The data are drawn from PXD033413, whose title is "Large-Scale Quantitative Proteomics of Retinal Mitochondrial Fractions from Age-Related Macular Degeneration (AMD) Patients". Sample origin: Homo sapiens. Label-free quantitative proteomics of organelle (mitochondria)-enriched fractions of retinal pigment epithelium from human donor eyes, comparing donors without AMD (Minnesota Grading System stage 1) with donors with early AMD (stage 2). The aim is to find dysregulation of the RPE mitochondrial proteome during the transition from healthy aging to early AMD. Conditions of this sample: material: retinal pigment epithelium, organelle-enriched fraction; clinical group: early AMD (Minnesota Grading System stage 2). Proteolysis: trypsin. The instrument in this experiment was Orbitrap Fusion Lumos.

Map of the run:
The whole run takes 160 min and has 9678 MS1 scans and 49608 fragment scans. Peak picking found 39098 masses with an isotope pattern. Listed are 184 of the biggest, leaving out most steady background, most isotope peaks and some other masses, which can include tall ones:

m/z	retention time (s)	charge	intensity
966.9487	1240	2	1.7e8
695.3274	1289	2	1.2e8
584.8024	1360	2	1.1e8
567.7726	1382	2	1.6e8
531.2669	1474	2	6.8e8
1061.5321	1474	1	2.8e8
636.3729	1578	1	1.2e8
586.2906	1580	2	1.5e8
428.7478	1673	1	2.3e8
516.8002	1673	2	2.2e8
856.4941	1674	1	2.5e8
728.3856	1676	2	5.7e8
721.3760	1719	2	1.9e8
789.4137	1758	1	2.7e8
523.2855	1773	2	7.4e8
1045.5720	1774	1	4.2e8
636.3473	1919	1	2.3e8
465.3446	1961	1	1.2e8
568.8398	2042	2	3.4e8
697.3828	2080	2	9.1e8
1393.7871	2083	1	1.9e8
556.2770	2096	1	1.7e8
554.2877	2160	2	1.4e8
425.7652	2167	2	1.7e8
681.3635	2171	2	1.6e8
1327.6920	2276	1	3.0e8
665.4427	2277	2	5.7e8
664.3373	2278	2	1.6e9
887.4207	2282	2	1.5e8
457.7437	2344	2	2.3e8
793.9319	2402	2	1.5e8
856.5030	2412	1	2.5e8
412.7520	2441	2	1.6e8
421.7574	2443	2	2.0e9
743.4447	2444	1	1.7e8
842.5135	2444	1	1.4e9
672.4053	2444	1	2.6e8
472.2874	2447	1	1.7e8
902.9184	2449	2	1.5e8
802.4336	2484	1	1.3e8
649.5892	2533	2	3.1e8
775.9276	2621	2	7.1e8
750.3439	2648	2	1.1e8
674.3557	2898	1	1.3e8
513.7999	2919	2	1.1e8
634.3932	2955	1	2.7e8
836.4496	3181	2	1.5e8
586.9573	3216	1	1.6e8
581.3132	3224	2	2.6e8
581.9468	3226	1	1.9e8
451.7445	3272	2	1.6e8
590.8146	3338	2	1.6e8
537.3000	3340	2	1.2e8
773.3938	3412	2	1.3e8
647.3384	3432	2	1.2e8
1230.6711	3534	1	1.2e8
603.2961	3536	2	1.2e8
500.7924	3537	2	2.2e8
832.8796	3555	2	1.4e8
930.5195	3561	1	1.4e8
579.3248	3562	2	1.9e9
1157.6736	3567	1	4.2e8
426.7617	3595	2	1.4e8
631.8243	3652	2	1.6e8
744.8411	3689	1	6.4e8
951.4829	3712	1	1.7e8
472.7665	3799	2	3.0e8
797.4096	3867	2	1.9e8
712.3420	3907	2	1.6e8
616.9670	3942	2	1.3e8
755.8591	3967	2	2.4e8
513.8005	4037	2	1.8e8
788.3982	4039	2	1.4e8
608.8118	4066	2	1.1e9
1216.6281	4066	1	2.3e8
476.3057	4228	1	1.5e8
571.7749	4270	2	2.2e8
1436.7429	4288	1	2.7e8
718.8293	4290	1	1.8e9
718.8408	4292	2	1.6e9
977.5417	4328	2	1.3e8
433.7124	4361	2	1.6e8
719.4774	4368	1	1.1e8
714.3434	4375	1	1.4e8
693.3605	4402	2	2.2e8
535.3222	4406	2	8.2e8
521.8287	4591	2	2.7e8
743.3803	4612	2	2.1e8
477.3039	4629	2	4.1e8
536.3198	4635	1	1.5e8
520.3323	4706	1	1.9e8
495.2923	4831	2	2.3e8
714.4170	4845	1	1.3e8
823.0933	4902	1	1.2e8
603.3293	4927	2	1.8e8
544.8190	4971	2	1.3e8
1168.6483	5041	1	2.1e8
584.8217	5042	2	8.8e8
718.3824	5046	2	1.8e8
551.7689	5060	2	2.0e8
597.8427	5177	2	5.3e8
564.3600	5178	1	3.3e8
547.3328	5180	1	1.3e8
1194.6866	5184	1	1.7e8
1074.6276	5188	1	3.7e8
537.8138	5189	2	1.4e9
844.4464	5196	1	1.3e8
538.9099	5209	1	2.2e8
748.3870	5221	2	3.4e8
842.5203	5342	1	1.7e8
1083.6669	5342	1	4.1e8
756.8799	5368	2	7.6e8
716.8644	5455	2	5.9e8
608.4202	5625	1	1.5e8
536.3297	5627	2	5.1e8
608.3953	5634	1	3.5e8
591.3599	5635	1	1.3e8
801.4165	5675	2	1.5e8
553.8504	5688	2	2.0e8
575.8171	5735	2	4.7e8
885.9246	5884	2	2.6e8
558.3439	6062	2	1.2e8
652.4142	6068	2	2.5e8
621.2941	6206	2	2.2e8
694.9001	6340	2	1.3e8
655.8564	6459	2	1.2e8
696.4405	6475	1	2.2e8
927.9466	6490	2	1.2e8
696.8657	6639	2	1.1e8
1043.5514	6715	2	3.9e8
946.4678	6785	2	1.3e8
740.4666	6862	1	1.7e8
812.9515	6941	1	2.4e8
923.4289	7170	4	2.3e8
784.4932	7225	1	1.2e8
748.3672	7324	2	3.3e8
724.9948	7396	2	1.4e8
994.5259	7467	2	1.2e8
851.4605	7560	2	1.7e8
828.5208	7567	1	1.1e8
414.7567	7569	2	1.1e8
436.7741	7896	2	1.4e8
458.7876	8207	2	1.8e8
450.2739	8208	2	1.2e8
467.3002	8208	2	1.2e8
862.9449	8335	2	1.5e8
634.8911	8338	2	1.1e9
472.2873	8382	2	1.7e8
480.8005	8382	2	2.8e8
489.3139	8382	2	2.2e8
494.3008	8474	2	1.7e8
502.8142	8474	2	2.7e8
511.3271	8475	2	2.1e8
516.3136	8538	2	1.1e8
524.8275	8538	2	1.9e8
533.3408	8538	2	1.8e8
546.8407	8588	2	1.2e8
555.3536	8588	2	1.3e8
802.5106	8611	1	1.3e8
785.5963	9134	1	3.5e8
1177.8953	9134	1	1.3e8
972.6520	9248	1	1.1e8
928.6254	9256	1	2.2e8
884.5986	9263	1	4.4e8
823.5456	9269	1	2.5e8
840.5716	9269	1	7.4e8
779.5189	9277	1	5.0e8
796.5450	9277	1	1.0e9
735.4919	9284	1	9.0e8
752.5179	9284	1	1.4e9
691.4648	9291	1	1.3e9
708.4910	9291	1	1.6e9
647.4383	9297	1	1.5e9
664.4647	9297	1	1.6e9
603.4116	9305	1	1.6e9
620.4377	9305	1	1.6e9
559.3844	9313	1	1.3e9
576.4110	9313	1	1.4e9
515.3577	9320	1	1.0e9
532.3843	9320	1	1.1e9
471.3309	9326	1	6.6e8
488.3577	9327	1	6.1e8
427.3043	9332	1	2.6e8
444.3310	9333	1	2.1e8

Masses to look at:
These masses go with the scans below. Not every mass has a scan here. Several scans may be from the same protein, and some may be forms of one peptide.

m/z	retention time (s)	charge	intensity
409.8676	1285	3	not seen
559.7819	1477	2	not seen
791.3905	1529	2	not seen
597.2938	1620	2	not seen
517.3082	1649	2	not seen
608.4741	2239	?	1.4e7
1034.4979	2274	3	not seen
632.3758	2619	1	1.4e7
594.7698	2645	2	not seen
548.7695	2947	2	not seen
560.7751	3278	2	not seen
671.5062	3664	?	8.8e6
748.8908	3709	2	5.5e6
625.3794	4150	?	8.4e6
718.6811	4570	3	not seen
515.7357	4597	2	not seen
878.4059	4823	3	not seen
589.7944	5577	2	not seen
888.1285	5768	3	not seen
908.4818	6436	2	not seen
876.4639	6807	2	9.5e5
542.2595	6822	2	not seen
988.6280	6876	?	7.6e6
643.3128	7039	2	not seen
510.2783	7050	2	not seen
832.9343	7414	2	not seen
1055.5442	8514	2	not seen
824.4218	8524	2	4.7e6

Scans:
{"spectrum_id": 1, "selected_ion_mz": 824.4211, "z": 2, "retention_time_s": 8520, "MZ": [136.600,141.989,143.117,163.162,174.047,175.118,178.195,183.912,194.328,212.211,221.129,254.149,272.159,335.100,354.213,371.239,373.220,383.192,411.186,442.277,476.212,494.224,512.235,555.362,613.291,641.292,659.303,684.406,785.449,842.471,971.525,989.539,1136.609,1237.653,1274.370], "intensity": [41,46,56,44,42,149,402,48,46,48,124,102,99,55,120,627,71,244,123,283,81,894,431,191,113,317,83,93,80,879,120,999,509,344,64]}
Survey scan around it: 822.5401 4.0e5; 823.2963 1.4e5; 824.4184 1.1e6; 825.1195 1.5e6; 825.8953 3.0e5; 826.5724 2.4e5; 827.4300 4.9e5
Ion assignments:
y1: 175.118
internal GLT-18: 254.149
internal GLT: 272.159
y3-17: 354.213
y3: 371.239
a4: 383.192
b4: 411.186
y4: 442.277
b5-18: 494.224
b5: 512.235
y5: 555.362
b6-18: 641.292
b6: 659.303
y6: 684.406
y7: 785.449
y8: 842.471
y9-18: 971.525
y9: 989.539
y10: 1136.609
y11: 1237.653
Sequence: [-17.0265]-QEGLTFFGTELAPVR (confidence 0.99)

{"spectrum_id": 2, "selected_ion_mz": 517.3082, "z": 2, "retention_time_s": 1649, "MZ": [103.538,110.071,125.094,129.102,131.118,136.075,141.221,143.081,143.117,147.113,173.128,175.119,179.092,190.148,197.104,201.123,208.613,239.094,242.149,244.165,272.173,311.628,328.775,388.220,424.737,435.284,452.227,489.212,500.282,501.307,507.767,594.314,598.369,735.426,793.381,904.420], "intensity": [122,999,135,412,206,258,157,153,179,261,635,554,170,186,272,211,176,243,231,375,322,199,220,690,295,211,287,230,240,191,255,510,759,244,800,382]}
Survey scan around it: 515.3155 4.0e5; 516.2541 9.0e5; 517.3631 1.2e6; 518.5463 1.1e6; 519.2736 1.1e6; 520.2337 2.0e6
Ion assignments: nothing assigned
Sequence: not identified

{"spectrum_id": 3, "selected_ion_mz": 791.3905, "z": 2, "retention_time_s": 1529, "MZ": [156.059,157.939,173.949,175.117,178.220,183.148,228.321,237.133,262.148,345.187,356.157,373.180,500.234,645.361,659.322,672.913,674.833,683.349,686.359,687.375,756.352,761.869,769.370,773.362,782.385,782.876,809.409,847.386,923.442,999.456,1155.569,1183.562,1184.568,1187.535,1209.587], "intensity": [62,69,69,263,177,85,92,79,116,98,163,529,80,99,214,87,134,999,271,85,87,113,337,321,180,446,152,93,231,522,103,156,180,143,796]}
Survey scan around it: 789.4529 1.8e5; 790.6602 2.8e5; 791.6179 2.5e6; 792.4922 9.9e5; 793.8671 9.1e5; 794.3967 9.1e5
Ion assignments:
y1: 175.117
y2: 262.148
a3: 345.187
b3-17: 356.157
b3: 373.180
y8(2+): 500.234
y5: 659.322
y11-17(2+): 674.833
y11(2+): 683.349
y6: 773.362
p-18(2+): 782.385
p-17(2+): 782.876
b7: 809.409
b8: 923.442
y8: 999.456
a10: 1155.569
b10: 1183.562
b10 iso1: 1184.568
y10: 1209.587
Sequence: TDRPLPENPYHSR (confidence 0.99)

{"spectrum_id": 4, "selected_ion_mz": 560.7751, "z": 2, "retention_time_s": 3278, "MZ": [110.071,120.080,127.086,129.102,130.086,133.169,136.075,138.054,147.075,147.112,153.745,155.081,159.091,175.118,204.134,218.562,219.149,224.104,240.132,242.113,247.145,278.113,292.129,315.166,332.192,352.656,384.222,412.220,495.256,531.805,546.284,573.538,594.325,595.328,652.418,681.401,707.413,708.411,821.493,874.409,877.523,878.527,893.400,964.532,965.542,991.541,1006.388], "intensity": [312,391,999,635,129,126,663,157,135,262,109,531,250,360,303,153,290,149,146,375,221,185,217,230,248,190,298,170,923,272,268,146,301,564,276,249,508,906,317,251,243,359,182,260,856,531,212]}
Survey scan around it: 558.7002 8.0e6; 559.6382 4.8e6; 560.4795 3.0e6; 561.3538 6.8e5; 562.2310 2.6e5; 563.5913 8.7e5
Ion assignments: nothing assigned
Sequence: no reliable match
A peptide near this m/z would explain some peaks: GPSGLLVYQGK (2+, m/z 559.81): y1 147.112, b2 155.081, y2 204.134, b3 242.113, y3 332.192, b5 412.220, y4 495.256, y5 594.325, y6 707.413

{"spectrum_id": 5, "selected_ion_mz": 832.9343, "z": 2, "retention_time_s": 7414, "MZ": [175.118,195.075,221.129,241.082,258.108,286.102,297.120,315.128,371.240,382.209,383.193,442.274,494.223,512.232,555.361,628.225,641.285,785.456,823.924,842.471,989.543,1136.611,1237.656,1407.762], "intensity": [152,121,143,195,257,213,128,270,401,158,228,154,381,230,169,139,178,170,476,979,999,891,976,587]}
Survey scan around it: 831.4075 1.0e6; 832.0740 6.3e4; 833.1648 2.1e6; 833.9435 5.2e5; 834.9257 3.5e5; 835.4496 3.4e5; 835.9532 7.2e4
Relative to scan 1, the neutral mass is about 17.03 Da heavier. Shared peaks include that scan's y3, y4, y5, y7, y8, y9, y10 and y11.
Ion assignments:
y1: 175.118
b2-17: 241.082
b2: 258.108
b3-18: 297.120
b3: 315.128
y3: 371.240
y4: 442.274
b5-17: 512.232
y5: 555.361
y7: 785.456
p-18(2+): 823.924
y8: 842.471
y9: 989.543
y10: 1136.611
y11: 1237.656
y13: 1407.762
Sequence: QEGLTFFGTELAPVR (confidence 0.99)

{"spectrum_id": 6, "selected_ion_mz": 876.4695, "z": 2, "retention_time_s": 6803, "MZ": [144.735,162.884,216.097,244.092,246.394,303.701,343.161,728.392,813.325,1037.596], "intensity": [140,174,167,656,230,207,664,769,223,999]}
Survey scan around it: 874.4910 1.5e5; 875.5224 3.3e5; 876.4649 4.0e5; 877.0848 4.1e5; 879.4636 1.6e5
Ion assignments:
a2: 216.097
b2: 244.092
b3: 343.161
y7: 728.392
y10: 1037.596
Sequence: DQVVC[+57.0215]LPVLPSPVNSK (confidence 0.90)

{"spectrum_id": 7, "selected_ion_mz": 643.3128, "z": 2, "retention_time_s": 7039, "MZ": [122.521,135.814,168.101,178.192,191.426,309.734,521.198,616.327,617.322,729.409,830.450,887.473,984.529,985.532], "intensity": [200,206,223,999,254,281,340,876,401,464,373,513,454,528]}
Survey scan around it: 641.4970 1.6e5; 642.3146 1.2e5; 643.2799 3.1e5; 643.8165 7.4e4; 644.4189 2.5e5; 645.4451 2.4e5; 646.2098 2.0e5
Ion assignments:
y4: 616.327
y5: 729.409
y6: 830.450
y7: 887.473
y8: 984.529
y8 iso1: 985.532
Sequence: EGDPGTIFFFR (confidence 0.99)

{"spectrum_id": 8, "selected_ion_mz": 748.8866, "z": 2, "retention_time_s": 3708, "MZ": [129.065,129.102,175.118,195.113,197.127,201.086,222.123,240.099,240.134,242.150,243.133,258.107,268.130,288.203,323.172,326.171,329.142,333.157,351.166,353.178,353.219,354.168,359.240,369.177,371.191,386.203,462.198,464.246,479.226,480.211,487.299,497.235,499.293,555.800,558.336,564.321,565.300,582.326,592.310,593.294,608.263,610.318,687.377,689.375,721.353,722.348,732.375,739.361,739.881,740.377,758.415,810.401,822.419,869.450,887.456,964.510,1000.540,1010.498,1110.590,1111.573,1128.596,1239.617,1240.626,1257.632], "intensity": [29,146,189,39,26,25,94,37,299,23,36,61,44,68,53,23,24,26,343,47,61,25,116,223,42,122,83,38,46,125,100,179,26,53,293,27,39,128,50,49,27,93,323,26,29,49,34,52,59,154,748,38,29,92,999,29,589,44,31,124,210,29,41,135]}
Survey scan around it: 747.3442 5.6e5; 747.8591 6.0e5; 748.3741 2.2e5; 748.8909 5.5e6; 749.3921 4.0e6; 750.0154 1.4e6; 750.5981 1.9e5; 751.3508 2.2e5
Ion assignments:
y1: 175.118
internal EA: 201.086
b2-18: 222.123
internal EQ-18: 240.099
b2: 240.134
internal QL: 242.150
internal LE: 243.133
internal EQ: 258.107
y2: 288.203
internal EAQ: 329.142
b3-18: 351.166
y3: 359.240
b3: 369.177
internal EQL: 371.191
internal KEQ: 386.203
b4-18: 479.226
b4-17: 480.211
y4: 487.299
b4: 497.235
y10-18(2+): 555.800
y5: 558.336
a5: 582.326
b5-18: 592.310
b5-17: 593.294
b5: 610.318
y6: 687.377
b6-18: 721.353
b6: 739.361
p-18(2+): 739.881
p-17(2+): 740.377
y7: 758.415
b7: 810.401
y8-18: 869.450
y8: 887.456
y9: 1000.540
y10-18: 1110.590
y10-17: 1111.573
y10: 1128.596
y11: 1257.632
Sequence: [-17.0265]-QKEQLEAEAQALR (confidence 0.99)

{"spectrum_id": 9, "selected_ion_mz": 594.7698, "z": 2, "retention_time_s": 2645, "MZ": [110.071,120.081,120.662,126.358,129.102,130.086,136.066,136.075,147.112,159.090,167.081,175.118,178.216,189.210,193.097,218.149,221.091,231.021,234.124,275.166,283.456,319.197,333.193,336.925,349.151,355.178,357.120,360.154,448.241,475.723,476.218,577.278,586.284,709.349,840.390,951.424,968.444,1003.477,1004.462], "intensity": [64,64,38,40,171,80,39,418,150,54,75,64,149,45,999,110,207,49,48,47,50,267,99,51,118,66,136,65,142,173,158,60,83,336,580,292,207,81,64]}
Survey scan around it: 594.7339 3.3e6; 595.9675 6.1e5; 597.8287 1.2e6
Ion assignments:
imm F: 120.081
y1-18: 129.102
y1-17: 130.086
imm Y: 136.075
y1: 147.112
a2: 193.097
y2: 218.149
b2: 221.091
y3: 319.197
b3: 349.151
y6(2+): 355.178
y4: 448.241
y8-18(2+): 475.723
y8-17(2+): 476.218
y6: 709.349
y7: 840.390
y8-17: 951.424
y8: 968.444
Sequence: GYQMNFETAK (confidence 0.99)

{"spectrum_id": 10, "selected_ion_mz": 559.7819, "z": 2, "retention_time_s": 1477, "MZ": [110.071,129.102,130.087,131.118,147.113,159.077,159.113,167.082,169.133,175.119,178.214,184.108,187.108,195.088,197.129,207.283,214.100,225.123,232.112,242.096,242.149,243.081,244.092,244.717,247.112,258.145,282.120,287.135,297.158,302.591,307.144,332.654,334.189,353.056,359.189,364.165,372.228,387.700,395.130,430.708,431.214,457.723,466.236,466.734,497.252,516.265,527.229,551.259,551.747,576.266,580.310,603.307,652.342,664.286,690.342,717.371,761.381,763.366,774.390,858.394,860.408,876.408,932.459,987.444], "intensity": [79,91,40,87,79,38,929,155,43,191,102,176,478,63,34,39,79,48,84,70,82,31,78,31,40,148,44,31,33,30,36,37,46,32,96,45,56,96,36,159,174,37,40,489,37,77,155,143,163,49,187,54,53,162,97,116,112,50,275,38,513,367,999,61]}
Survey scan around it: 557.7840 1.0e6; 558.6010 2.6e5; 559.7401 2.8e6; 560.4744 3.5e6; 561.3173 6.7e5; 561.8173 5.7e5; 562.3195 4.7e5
Ion assignments:
imm H: 110.071
internal AS: 159.077
a2: 159.113
y1: 175.119
b2: 187.108
internal GH: 195.088
b3: 258.145
internal SGH: 282.120
y2-17: 287.135
y5(2+): 359.189
y6(2+): 387.700
y7(2+): 431.214
y8-18(2+): 457.723
y8(2+): 466.734
y9(2+): 516.265
y4: 580.310
b7: 652.342
y5: 717.371
y6: 774.390
y8: 932.459
Sequence: SVASGHLYER (confidence 0.99)

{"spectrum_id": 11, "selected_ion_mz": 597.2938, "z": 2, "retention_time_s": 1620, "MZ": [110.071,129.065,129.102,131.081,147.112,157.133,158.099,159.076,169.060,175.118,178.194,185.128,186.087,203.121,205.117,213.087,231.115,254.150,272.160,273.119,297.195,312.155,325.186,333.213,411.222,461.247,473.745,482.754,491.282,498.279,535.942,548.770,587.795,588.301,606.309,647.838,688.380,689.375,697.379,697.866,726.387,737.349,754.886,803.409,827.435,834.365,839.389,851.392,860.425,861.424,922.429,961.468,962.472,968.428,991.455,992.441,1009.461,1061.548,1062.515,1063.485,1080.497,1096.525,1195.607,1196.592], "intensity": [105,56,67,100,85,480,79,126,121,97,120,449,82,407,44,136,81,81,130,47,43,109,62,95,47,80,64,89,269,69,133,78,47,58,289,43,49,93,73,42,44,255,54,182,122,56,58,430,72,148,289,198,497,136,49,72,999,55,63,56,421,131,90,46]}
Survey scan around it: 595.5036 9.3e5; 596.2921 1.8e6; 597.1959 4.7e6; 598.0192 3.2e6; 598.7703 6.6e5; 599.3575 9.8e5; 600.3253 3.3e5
Ion assignments:
y1-18: 129.102
internal AS-28: 131.081
y1: 147.112
a2: 157.133
internal AS: 159.076
b2: 185.128
internal AN: 186.087
b3-18: 254.150
b3: 272.160
internal SAN: 273.119
b4-18: 325.186
y3: 333.213
y5: 491.282
y6: 606.309
y7: 737.349
y8-17: 834.365
y8: 851.392
y9: 922.429
y10-18: 991.455
y10-17: 992.441
y10: 1009.461
y11: 1080.497
Sequence: IASANMDGTSVK (confidence 0.99)

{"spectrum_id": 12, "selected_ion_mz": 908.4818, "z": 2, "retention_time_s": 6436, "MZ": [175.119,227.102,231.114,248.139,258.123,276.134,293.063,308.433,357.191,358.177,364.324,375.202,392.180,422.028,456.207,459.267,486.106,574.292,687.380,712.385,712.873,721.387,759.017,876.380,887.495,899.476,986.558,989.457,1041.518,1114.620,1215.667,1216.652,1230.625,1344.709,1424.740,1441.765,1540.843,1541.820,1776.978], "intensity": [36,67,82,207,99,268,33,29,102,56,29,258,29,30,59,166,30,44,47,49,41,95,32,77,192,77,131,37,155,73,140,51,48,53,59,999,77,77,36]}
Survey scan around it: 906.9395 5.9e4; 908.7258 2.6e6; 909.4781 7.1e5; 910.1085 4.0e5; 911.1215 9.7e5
Ion assignments:
y1: 175.119
internal PE: 227.102
a2: 248.139
b2-18: 258.123
b2: 276.134
b3-18: 357.191
b3-17: 358.177
b3: 375.202
internal PETQ: 456.207
y4: 459.267
y5: 574.292
y6: 687.380
y13-18(2+): 712.385
y13-17(2+): 712.873
y13(2+): 721.387
y8: 887.495
p-18(2+): 899.476
y9: 986.558
y10: 1114.620
y11: 1215.667
y12: 1344.709
y13-17: 1424.740
y13: 1441.765
y14: 1540.843
Sequence: QFVPETQVSLLDNGLR (confidence 0.99)

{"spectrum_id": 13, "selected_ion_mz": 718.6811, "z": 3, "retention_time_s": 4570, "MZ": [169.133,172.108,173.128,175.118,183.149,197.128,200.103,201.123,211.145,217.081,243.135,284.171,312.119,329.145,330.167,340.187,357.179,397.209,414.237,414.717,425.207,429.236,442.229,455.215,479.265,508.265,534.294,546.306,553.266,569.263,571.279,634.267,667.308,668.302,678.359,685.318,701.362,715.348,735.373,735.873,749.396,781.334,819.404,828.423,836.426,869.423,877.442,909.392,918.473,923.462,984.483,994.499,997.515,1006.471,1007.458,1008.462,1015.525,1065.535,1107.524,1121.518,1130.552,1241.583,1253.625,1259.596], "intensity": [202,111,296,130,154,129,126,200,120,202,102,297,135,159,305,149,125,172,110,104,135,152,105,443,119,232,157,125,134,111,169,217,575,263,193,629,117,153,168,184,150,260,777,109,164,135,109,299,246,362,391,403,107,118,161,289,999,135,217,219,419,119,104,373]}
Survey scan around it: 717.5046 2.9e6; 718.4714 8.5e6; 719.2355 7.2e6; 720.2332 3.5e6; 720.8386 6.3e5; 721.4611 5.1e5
Ion assignments:
internal PV-28: 169.133
a2: 172.108
internal VT-28: 173.128
internal PL-28: 183.149
internal PV: 197.128
b2: 200.103
internal VT: 201.123
internal PL: 211.145
internal EI: 243.135
y2: 284.171
b3-17: 312.119
b3: 329.145
internal PLE: 340.187
internal IEN: 357.179
a4: 414.237
b4-17: 425.207
b4: 442.229
internal PLED: 455.215
y9(2+): 508.265
y4: 546.306
b5-18: 553.266
b5: 571.279
b6-18: 667.308
b6-17: 668.302
b6: 685.318
y13(2+): 735.373
y13(2+) iso1: 735.873
y7: 819.404
b8-18: 877.442
y8: 918.473
y9-18: 997.515
y9: 1015.525
b10-18: 1121.518
y10: 1130.552
y11-18: 1241.583
y11: 1259.596
Sequence: QAEIENPLEDPVTGDYVHK (confidence 0.99)

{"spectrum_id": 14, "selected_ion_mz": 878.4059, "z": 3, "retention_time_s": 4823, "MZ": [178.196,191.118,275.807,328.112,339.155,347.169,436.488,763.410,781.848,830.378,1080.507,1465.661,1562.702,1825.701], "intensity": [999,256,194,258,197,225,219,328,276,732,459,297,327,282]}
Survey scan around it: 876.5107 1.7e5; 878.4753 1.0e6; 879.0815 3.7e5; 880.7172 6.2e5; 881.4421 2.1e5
Ion assignments:
a2: 191.118
b3: 347.169
y14(2+): 781.848
y15(2+): 830.378
y13: 1465.661
y14: 1562.702
Sequence: AFQQIAADEPPPEGC[+57.0215]NSFFSVHGK (confidence 0.60)

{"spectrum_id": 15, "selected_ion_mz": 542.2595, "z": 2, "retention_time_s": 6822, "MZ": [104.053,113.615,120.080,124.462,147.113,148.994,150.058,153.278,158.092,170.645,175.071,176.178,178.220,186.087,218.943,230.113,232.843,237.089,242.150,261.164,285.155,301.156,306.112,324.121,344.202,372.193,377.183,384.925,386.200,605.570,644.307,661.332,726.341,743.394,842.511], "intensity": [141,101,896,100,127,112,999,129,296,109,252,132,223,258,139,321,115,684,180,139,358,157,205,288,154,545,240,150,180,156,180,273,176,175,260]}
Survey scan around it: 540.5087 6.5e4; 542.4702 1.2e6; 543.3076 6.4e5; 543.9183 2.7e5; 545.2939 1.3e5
Ion assignments:
imm M: 104.053
imm F: 120.080
y1: 150.058
a2: 158.092
internal SS: 175.071
b2: 186.087
internal TQ: 230.113
y2: 237.089
b3: 285.155
y3-18: 306.112
y3: 324.121
internal TQF: 377.183
b4: 386.200
b6-17: 644.307
b6: 661.332
Sequence: NAVTQFVSSM (confidence 0.99)

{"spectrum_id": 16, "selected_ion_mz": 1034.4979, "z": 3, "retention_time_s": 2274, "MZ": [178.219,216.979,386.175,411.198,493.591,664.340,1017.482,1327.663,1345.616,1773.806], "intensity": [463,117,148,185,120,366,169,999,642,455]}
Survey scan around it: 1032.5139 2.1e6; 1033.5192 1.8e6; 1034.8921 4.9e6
Ion assignments:
y12(2+): 664.340
y12: 1327.663
b14: 1773.806
Sequence: YLYPYEC[+57.0215]EKRGLSNPNELQAAIDSNR at M+1 (confidence 0.40)

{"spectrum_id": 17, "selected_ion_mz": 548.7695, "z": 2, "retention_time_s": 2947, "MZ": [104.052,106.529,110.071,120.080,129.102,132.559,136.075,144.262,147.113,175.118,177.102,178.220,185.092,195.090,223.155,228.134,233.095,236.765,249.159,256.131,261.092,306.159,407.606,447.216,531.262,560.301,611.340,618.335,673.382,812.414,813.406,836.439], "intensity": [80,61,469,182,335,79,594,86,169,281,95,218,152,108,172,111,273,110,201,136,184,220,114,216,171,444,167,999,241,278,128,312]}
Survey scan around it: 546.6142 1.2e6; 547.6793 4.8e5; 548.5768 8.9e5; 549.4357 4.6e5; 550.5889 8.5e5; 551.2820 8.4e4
Ion assignments:
imm M: 104.052
y1-18: 129.102
imm Y: 136.075
y1: 147.113
a2: 233.095
b2: 261.092
y4: 447.216
y5: 560.301
y6: 673.382
y7: 836.439
Sequence: EMYIINEGK (confidence 0.99)

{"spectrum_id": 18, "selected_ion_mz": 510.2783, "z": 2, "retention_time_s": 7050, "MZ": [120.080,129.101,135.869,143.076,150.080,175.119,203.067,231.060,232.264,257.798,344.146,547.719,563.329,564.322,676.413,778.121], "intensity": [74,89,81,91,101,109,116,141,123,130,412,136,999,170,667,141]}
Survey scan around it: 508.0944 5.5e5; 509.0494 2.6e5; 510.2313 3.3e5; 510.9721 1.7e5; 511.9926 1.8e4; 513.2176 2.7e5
Ion assignments:
imm F: 120.080
y1: 175.119
a2: 203.067
b2: 231.060
b3: 344.146
y5: 563.329
y6: 676.413
Sequence: DDLLGFALR (confidence 0.99)

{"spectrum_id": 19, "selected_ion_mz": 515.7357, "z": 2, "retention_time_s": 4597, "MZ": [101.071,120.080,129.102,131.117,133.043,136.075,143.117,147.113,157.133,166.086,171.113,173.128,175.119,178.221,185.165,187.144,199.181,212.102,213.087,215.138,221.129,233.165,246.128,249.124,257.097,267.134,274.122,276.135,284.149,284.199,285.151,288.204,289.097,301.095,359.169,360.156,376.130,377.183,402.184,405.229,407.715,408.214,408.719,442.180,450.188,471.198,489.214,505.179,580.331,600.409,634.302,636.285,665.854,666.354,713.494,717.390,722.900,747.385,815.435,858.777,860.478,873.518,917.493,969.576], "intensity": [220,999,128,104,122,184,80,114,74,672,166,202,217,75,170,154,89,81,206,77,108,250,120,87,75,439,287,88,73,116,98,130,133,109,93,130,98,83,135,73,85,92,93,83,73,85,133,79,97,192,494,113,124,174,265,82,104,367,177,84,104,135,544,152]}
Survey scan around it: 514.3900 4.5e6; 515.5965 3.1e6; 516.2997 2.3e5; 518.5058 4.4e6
Ion assignments:
imm Q: 101.071
imm F: 120.080
imm C(cam): 133.043
y1: 166.086
a2: 246.128
y2-18: 249.124
y2: 267.134
b2: 274.122
internal C[+57.0215]QS: 376.130
y3-18: 377.183
b3: 402.184
b4-18: 471.198
b4: 489.214
b5: 636.285
Sequence: LC[+57.0215]QSFQTF (confidence 0.99)

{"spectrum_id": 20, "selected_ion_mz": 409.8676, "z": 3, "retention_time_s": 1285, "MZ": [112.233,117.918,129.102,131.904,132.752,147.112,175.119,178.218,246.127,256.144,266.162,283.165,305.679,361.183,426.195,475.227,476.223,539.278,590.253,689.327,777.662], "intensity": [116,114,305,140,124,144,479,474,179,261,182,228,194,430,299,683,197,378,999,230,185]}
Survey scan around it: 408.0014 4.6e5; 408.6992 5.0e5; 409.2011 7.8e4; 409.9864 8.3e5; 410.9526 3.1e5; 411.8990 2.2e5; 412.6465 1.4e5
Ion assignments:
y1: 175.119
b2: 266.162
y3: 361.183
b3: 426.195
y4: 475.227
b4: 539.278
y5: 590.253
y6: 689.327
Sequence: KHC[+57.0215]IVDNGER (confidence 0.99)

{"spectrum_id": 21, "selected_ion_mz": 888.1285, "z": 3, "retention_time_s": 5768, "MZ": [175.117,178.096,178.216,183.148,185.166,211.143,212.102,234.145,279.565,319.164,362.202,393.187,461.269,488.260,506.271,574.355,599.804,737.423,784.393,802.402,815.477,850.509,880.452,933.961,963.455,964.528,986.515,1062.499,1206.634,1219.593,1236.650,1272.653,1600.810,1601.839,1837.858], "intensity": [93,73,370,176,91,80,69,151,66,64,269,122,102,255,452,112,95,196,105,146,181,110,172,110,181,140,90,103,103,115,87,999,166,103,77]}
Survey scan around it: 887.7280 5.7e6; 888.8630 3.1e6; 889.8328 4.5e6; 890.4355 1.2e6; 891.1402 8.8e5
Ion assignments: nothing assigned
Sequence: unknown

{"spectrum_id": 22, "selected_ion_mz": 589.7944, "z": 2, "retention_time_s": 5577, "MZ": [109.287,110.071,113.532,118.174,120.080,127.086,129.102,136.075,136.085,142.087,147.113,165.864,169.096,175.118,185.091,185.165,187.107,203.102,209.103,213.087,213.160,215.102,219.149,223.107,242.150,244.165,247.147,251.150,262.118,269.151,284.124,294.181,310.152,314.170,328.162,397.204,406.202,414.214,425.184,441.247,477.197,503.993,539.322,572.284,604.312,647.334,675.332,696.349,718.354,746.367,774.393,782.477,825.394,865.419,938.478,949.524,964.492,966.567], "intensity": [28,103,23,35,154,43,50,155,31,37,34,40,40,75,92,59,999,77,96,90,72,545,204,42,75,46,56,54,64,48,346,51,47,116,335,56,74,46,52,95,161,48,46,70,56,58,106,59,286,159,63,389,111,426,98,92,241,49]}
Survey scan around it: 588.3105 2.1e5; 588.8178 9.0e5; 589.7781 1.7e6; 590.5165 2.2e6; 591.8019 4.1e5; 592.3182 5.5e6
Ion assignments:
imm H: 110.071
imm F: 120.080
imm Y: 136.075
a2: 187.107
internal HA: 209.103
b2: 215.102
internal VF-28: 219.149
internal VF: 247.147
internal LH: 251.150
internal FN: 262.118
y3-18: 310.152
b3: 314.170
y3: 328.162
internal YLH: 414.214
internal FNY: 425.184
y4: 441.247
y5: 604.312
y6: 718.354
y7: 865.419
y8: 964.492
Sequence: DVVFNYLHAT (confidence 0.99)

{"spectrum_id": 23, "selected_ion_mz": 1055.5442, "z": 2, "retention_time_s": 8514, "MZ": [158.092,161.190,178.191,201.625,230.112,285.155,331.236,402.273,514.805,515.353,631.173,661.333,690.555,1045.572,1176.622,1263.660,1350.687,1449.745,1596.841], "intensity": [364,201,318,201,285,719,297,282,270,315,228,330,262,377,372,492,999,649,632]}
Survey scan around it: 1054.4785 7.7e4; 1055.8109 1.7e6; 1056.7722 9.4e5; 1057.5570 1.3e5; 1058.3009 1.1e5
Relative to scan 15, this peptide measures about 1026.57 Da heavier. Shared peaks include scan 15's b3 and b6. Shifted by that mass: that scan's y1 to 1176.622 (y12 here), y2 to 1263.660 (y13 here), y3 to 1350.687 (y14 here).
Ion assignments:
a2: 158.092
internal TQ: 230.112
b3: 285.155
y3: 331.236
y4: 402.273
y5: 515.353
b6: 661.333
y11: 1045.572
y12: 1176.622
y13: 1263.660
y14: 1350.687
y15: 1449.745
y16: 1596.841
Sequence: NAVTQFVSSMSASADVLALAK (confidence 0.99)

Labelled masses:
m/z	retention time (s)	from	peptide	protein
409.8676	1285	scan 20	KHC[+57.0215]IVDNGER	LRP2
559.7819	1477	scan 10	SVASGHLYER	UGGT1 (or a close relative)
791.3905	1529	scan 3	TDRPLPENPYHSR	NDUFA8
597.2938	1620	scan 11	IASANMDGTSVK	LRP2
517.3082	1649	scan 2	unknown	-
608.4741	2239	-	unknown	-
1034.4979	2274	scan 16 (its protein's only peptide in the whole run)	YLYPYEC[+57.0215]EKRGLSNPNELQAAIDSNR at M+1 (only a guess)	ARID3A, if the peptide is right (rests on one peptide)
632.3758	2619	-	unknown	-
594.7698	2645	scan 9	GYQMNFETAK	VDAC1
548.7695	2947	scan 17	EMYIINEGK	CNGA3
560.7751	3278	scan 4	unknown	-
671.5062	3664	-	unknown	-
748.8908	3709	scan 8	[-17.0265]-QKEQLEAEAQALR	PBXIP1
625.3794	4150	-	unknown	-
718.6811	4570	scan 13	QAEIENPLEDPVTGDYVHK	ATP6V0A1
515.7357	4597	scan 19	LC[+57.0215]QSFQTF	UQCRC1
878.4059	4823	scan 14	AFQQIAADEPPPEGC[+57.0215]NSFFSVHGK (uncertain)	UGGT1, if the peptide is right
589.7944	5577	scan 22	DVVFNYLHAT	UQCRC1
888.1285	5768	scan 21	unknown	-
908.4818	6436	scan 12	QFVPETQVSLLDNGLR	UQCRC1
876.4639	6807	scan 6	DQVVC[+57.0215]LPVLPSPVNSK	LRRC8D
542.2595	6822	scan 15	NAVTQFVSSM	UQCRFS1 (or a close relative)
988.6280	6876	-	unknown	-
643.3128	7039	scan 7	EGDPGTIFFFR	RMND1
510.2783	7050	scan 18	DDLLGFALR	PSAT1
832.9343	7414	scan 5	QEGLTFFGTELAPVR	PBXIP1
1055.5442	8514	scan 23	NAVTQFVSSMSASADVLALAK	UQCRFS1 (or a close relative)
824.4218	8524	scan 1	[-17.0265]-QEGLTFFGTELAPVR	PBXIP1

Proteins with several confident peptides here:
- Scans 1, 5 and 8: 2 peptides of Pre-B-cell leukemia transcription factor-interacting protein 1 (PBXIP1, Q96AQ6). These scans cover residues 383-395 and 597-611 of its 731 residues.
- Scans 11 and 20: 2 peptides of Low-density lipoprotein receptor-related protein 2 (LRP2, P98164). These scans cover residues 1900-1911 and 2690-2699 of its 4655 residues.
- Scans 12, 19 and 22: 3 peptides of Cytochrome b-c1 complex subunit 1, mitochondrial (UQCRC1, P31930). These scans cover residues 43-58, 181-190 and 337-344 of its 480 residues.
- Scans 15 and 23: 2 peptides of Cytochrome b-c1 complex subunit Rieske, mitochondrial (UQCRFS1, P47985). These scans cover residues 131-151 of its 274 residues. Each could also come from a close relative.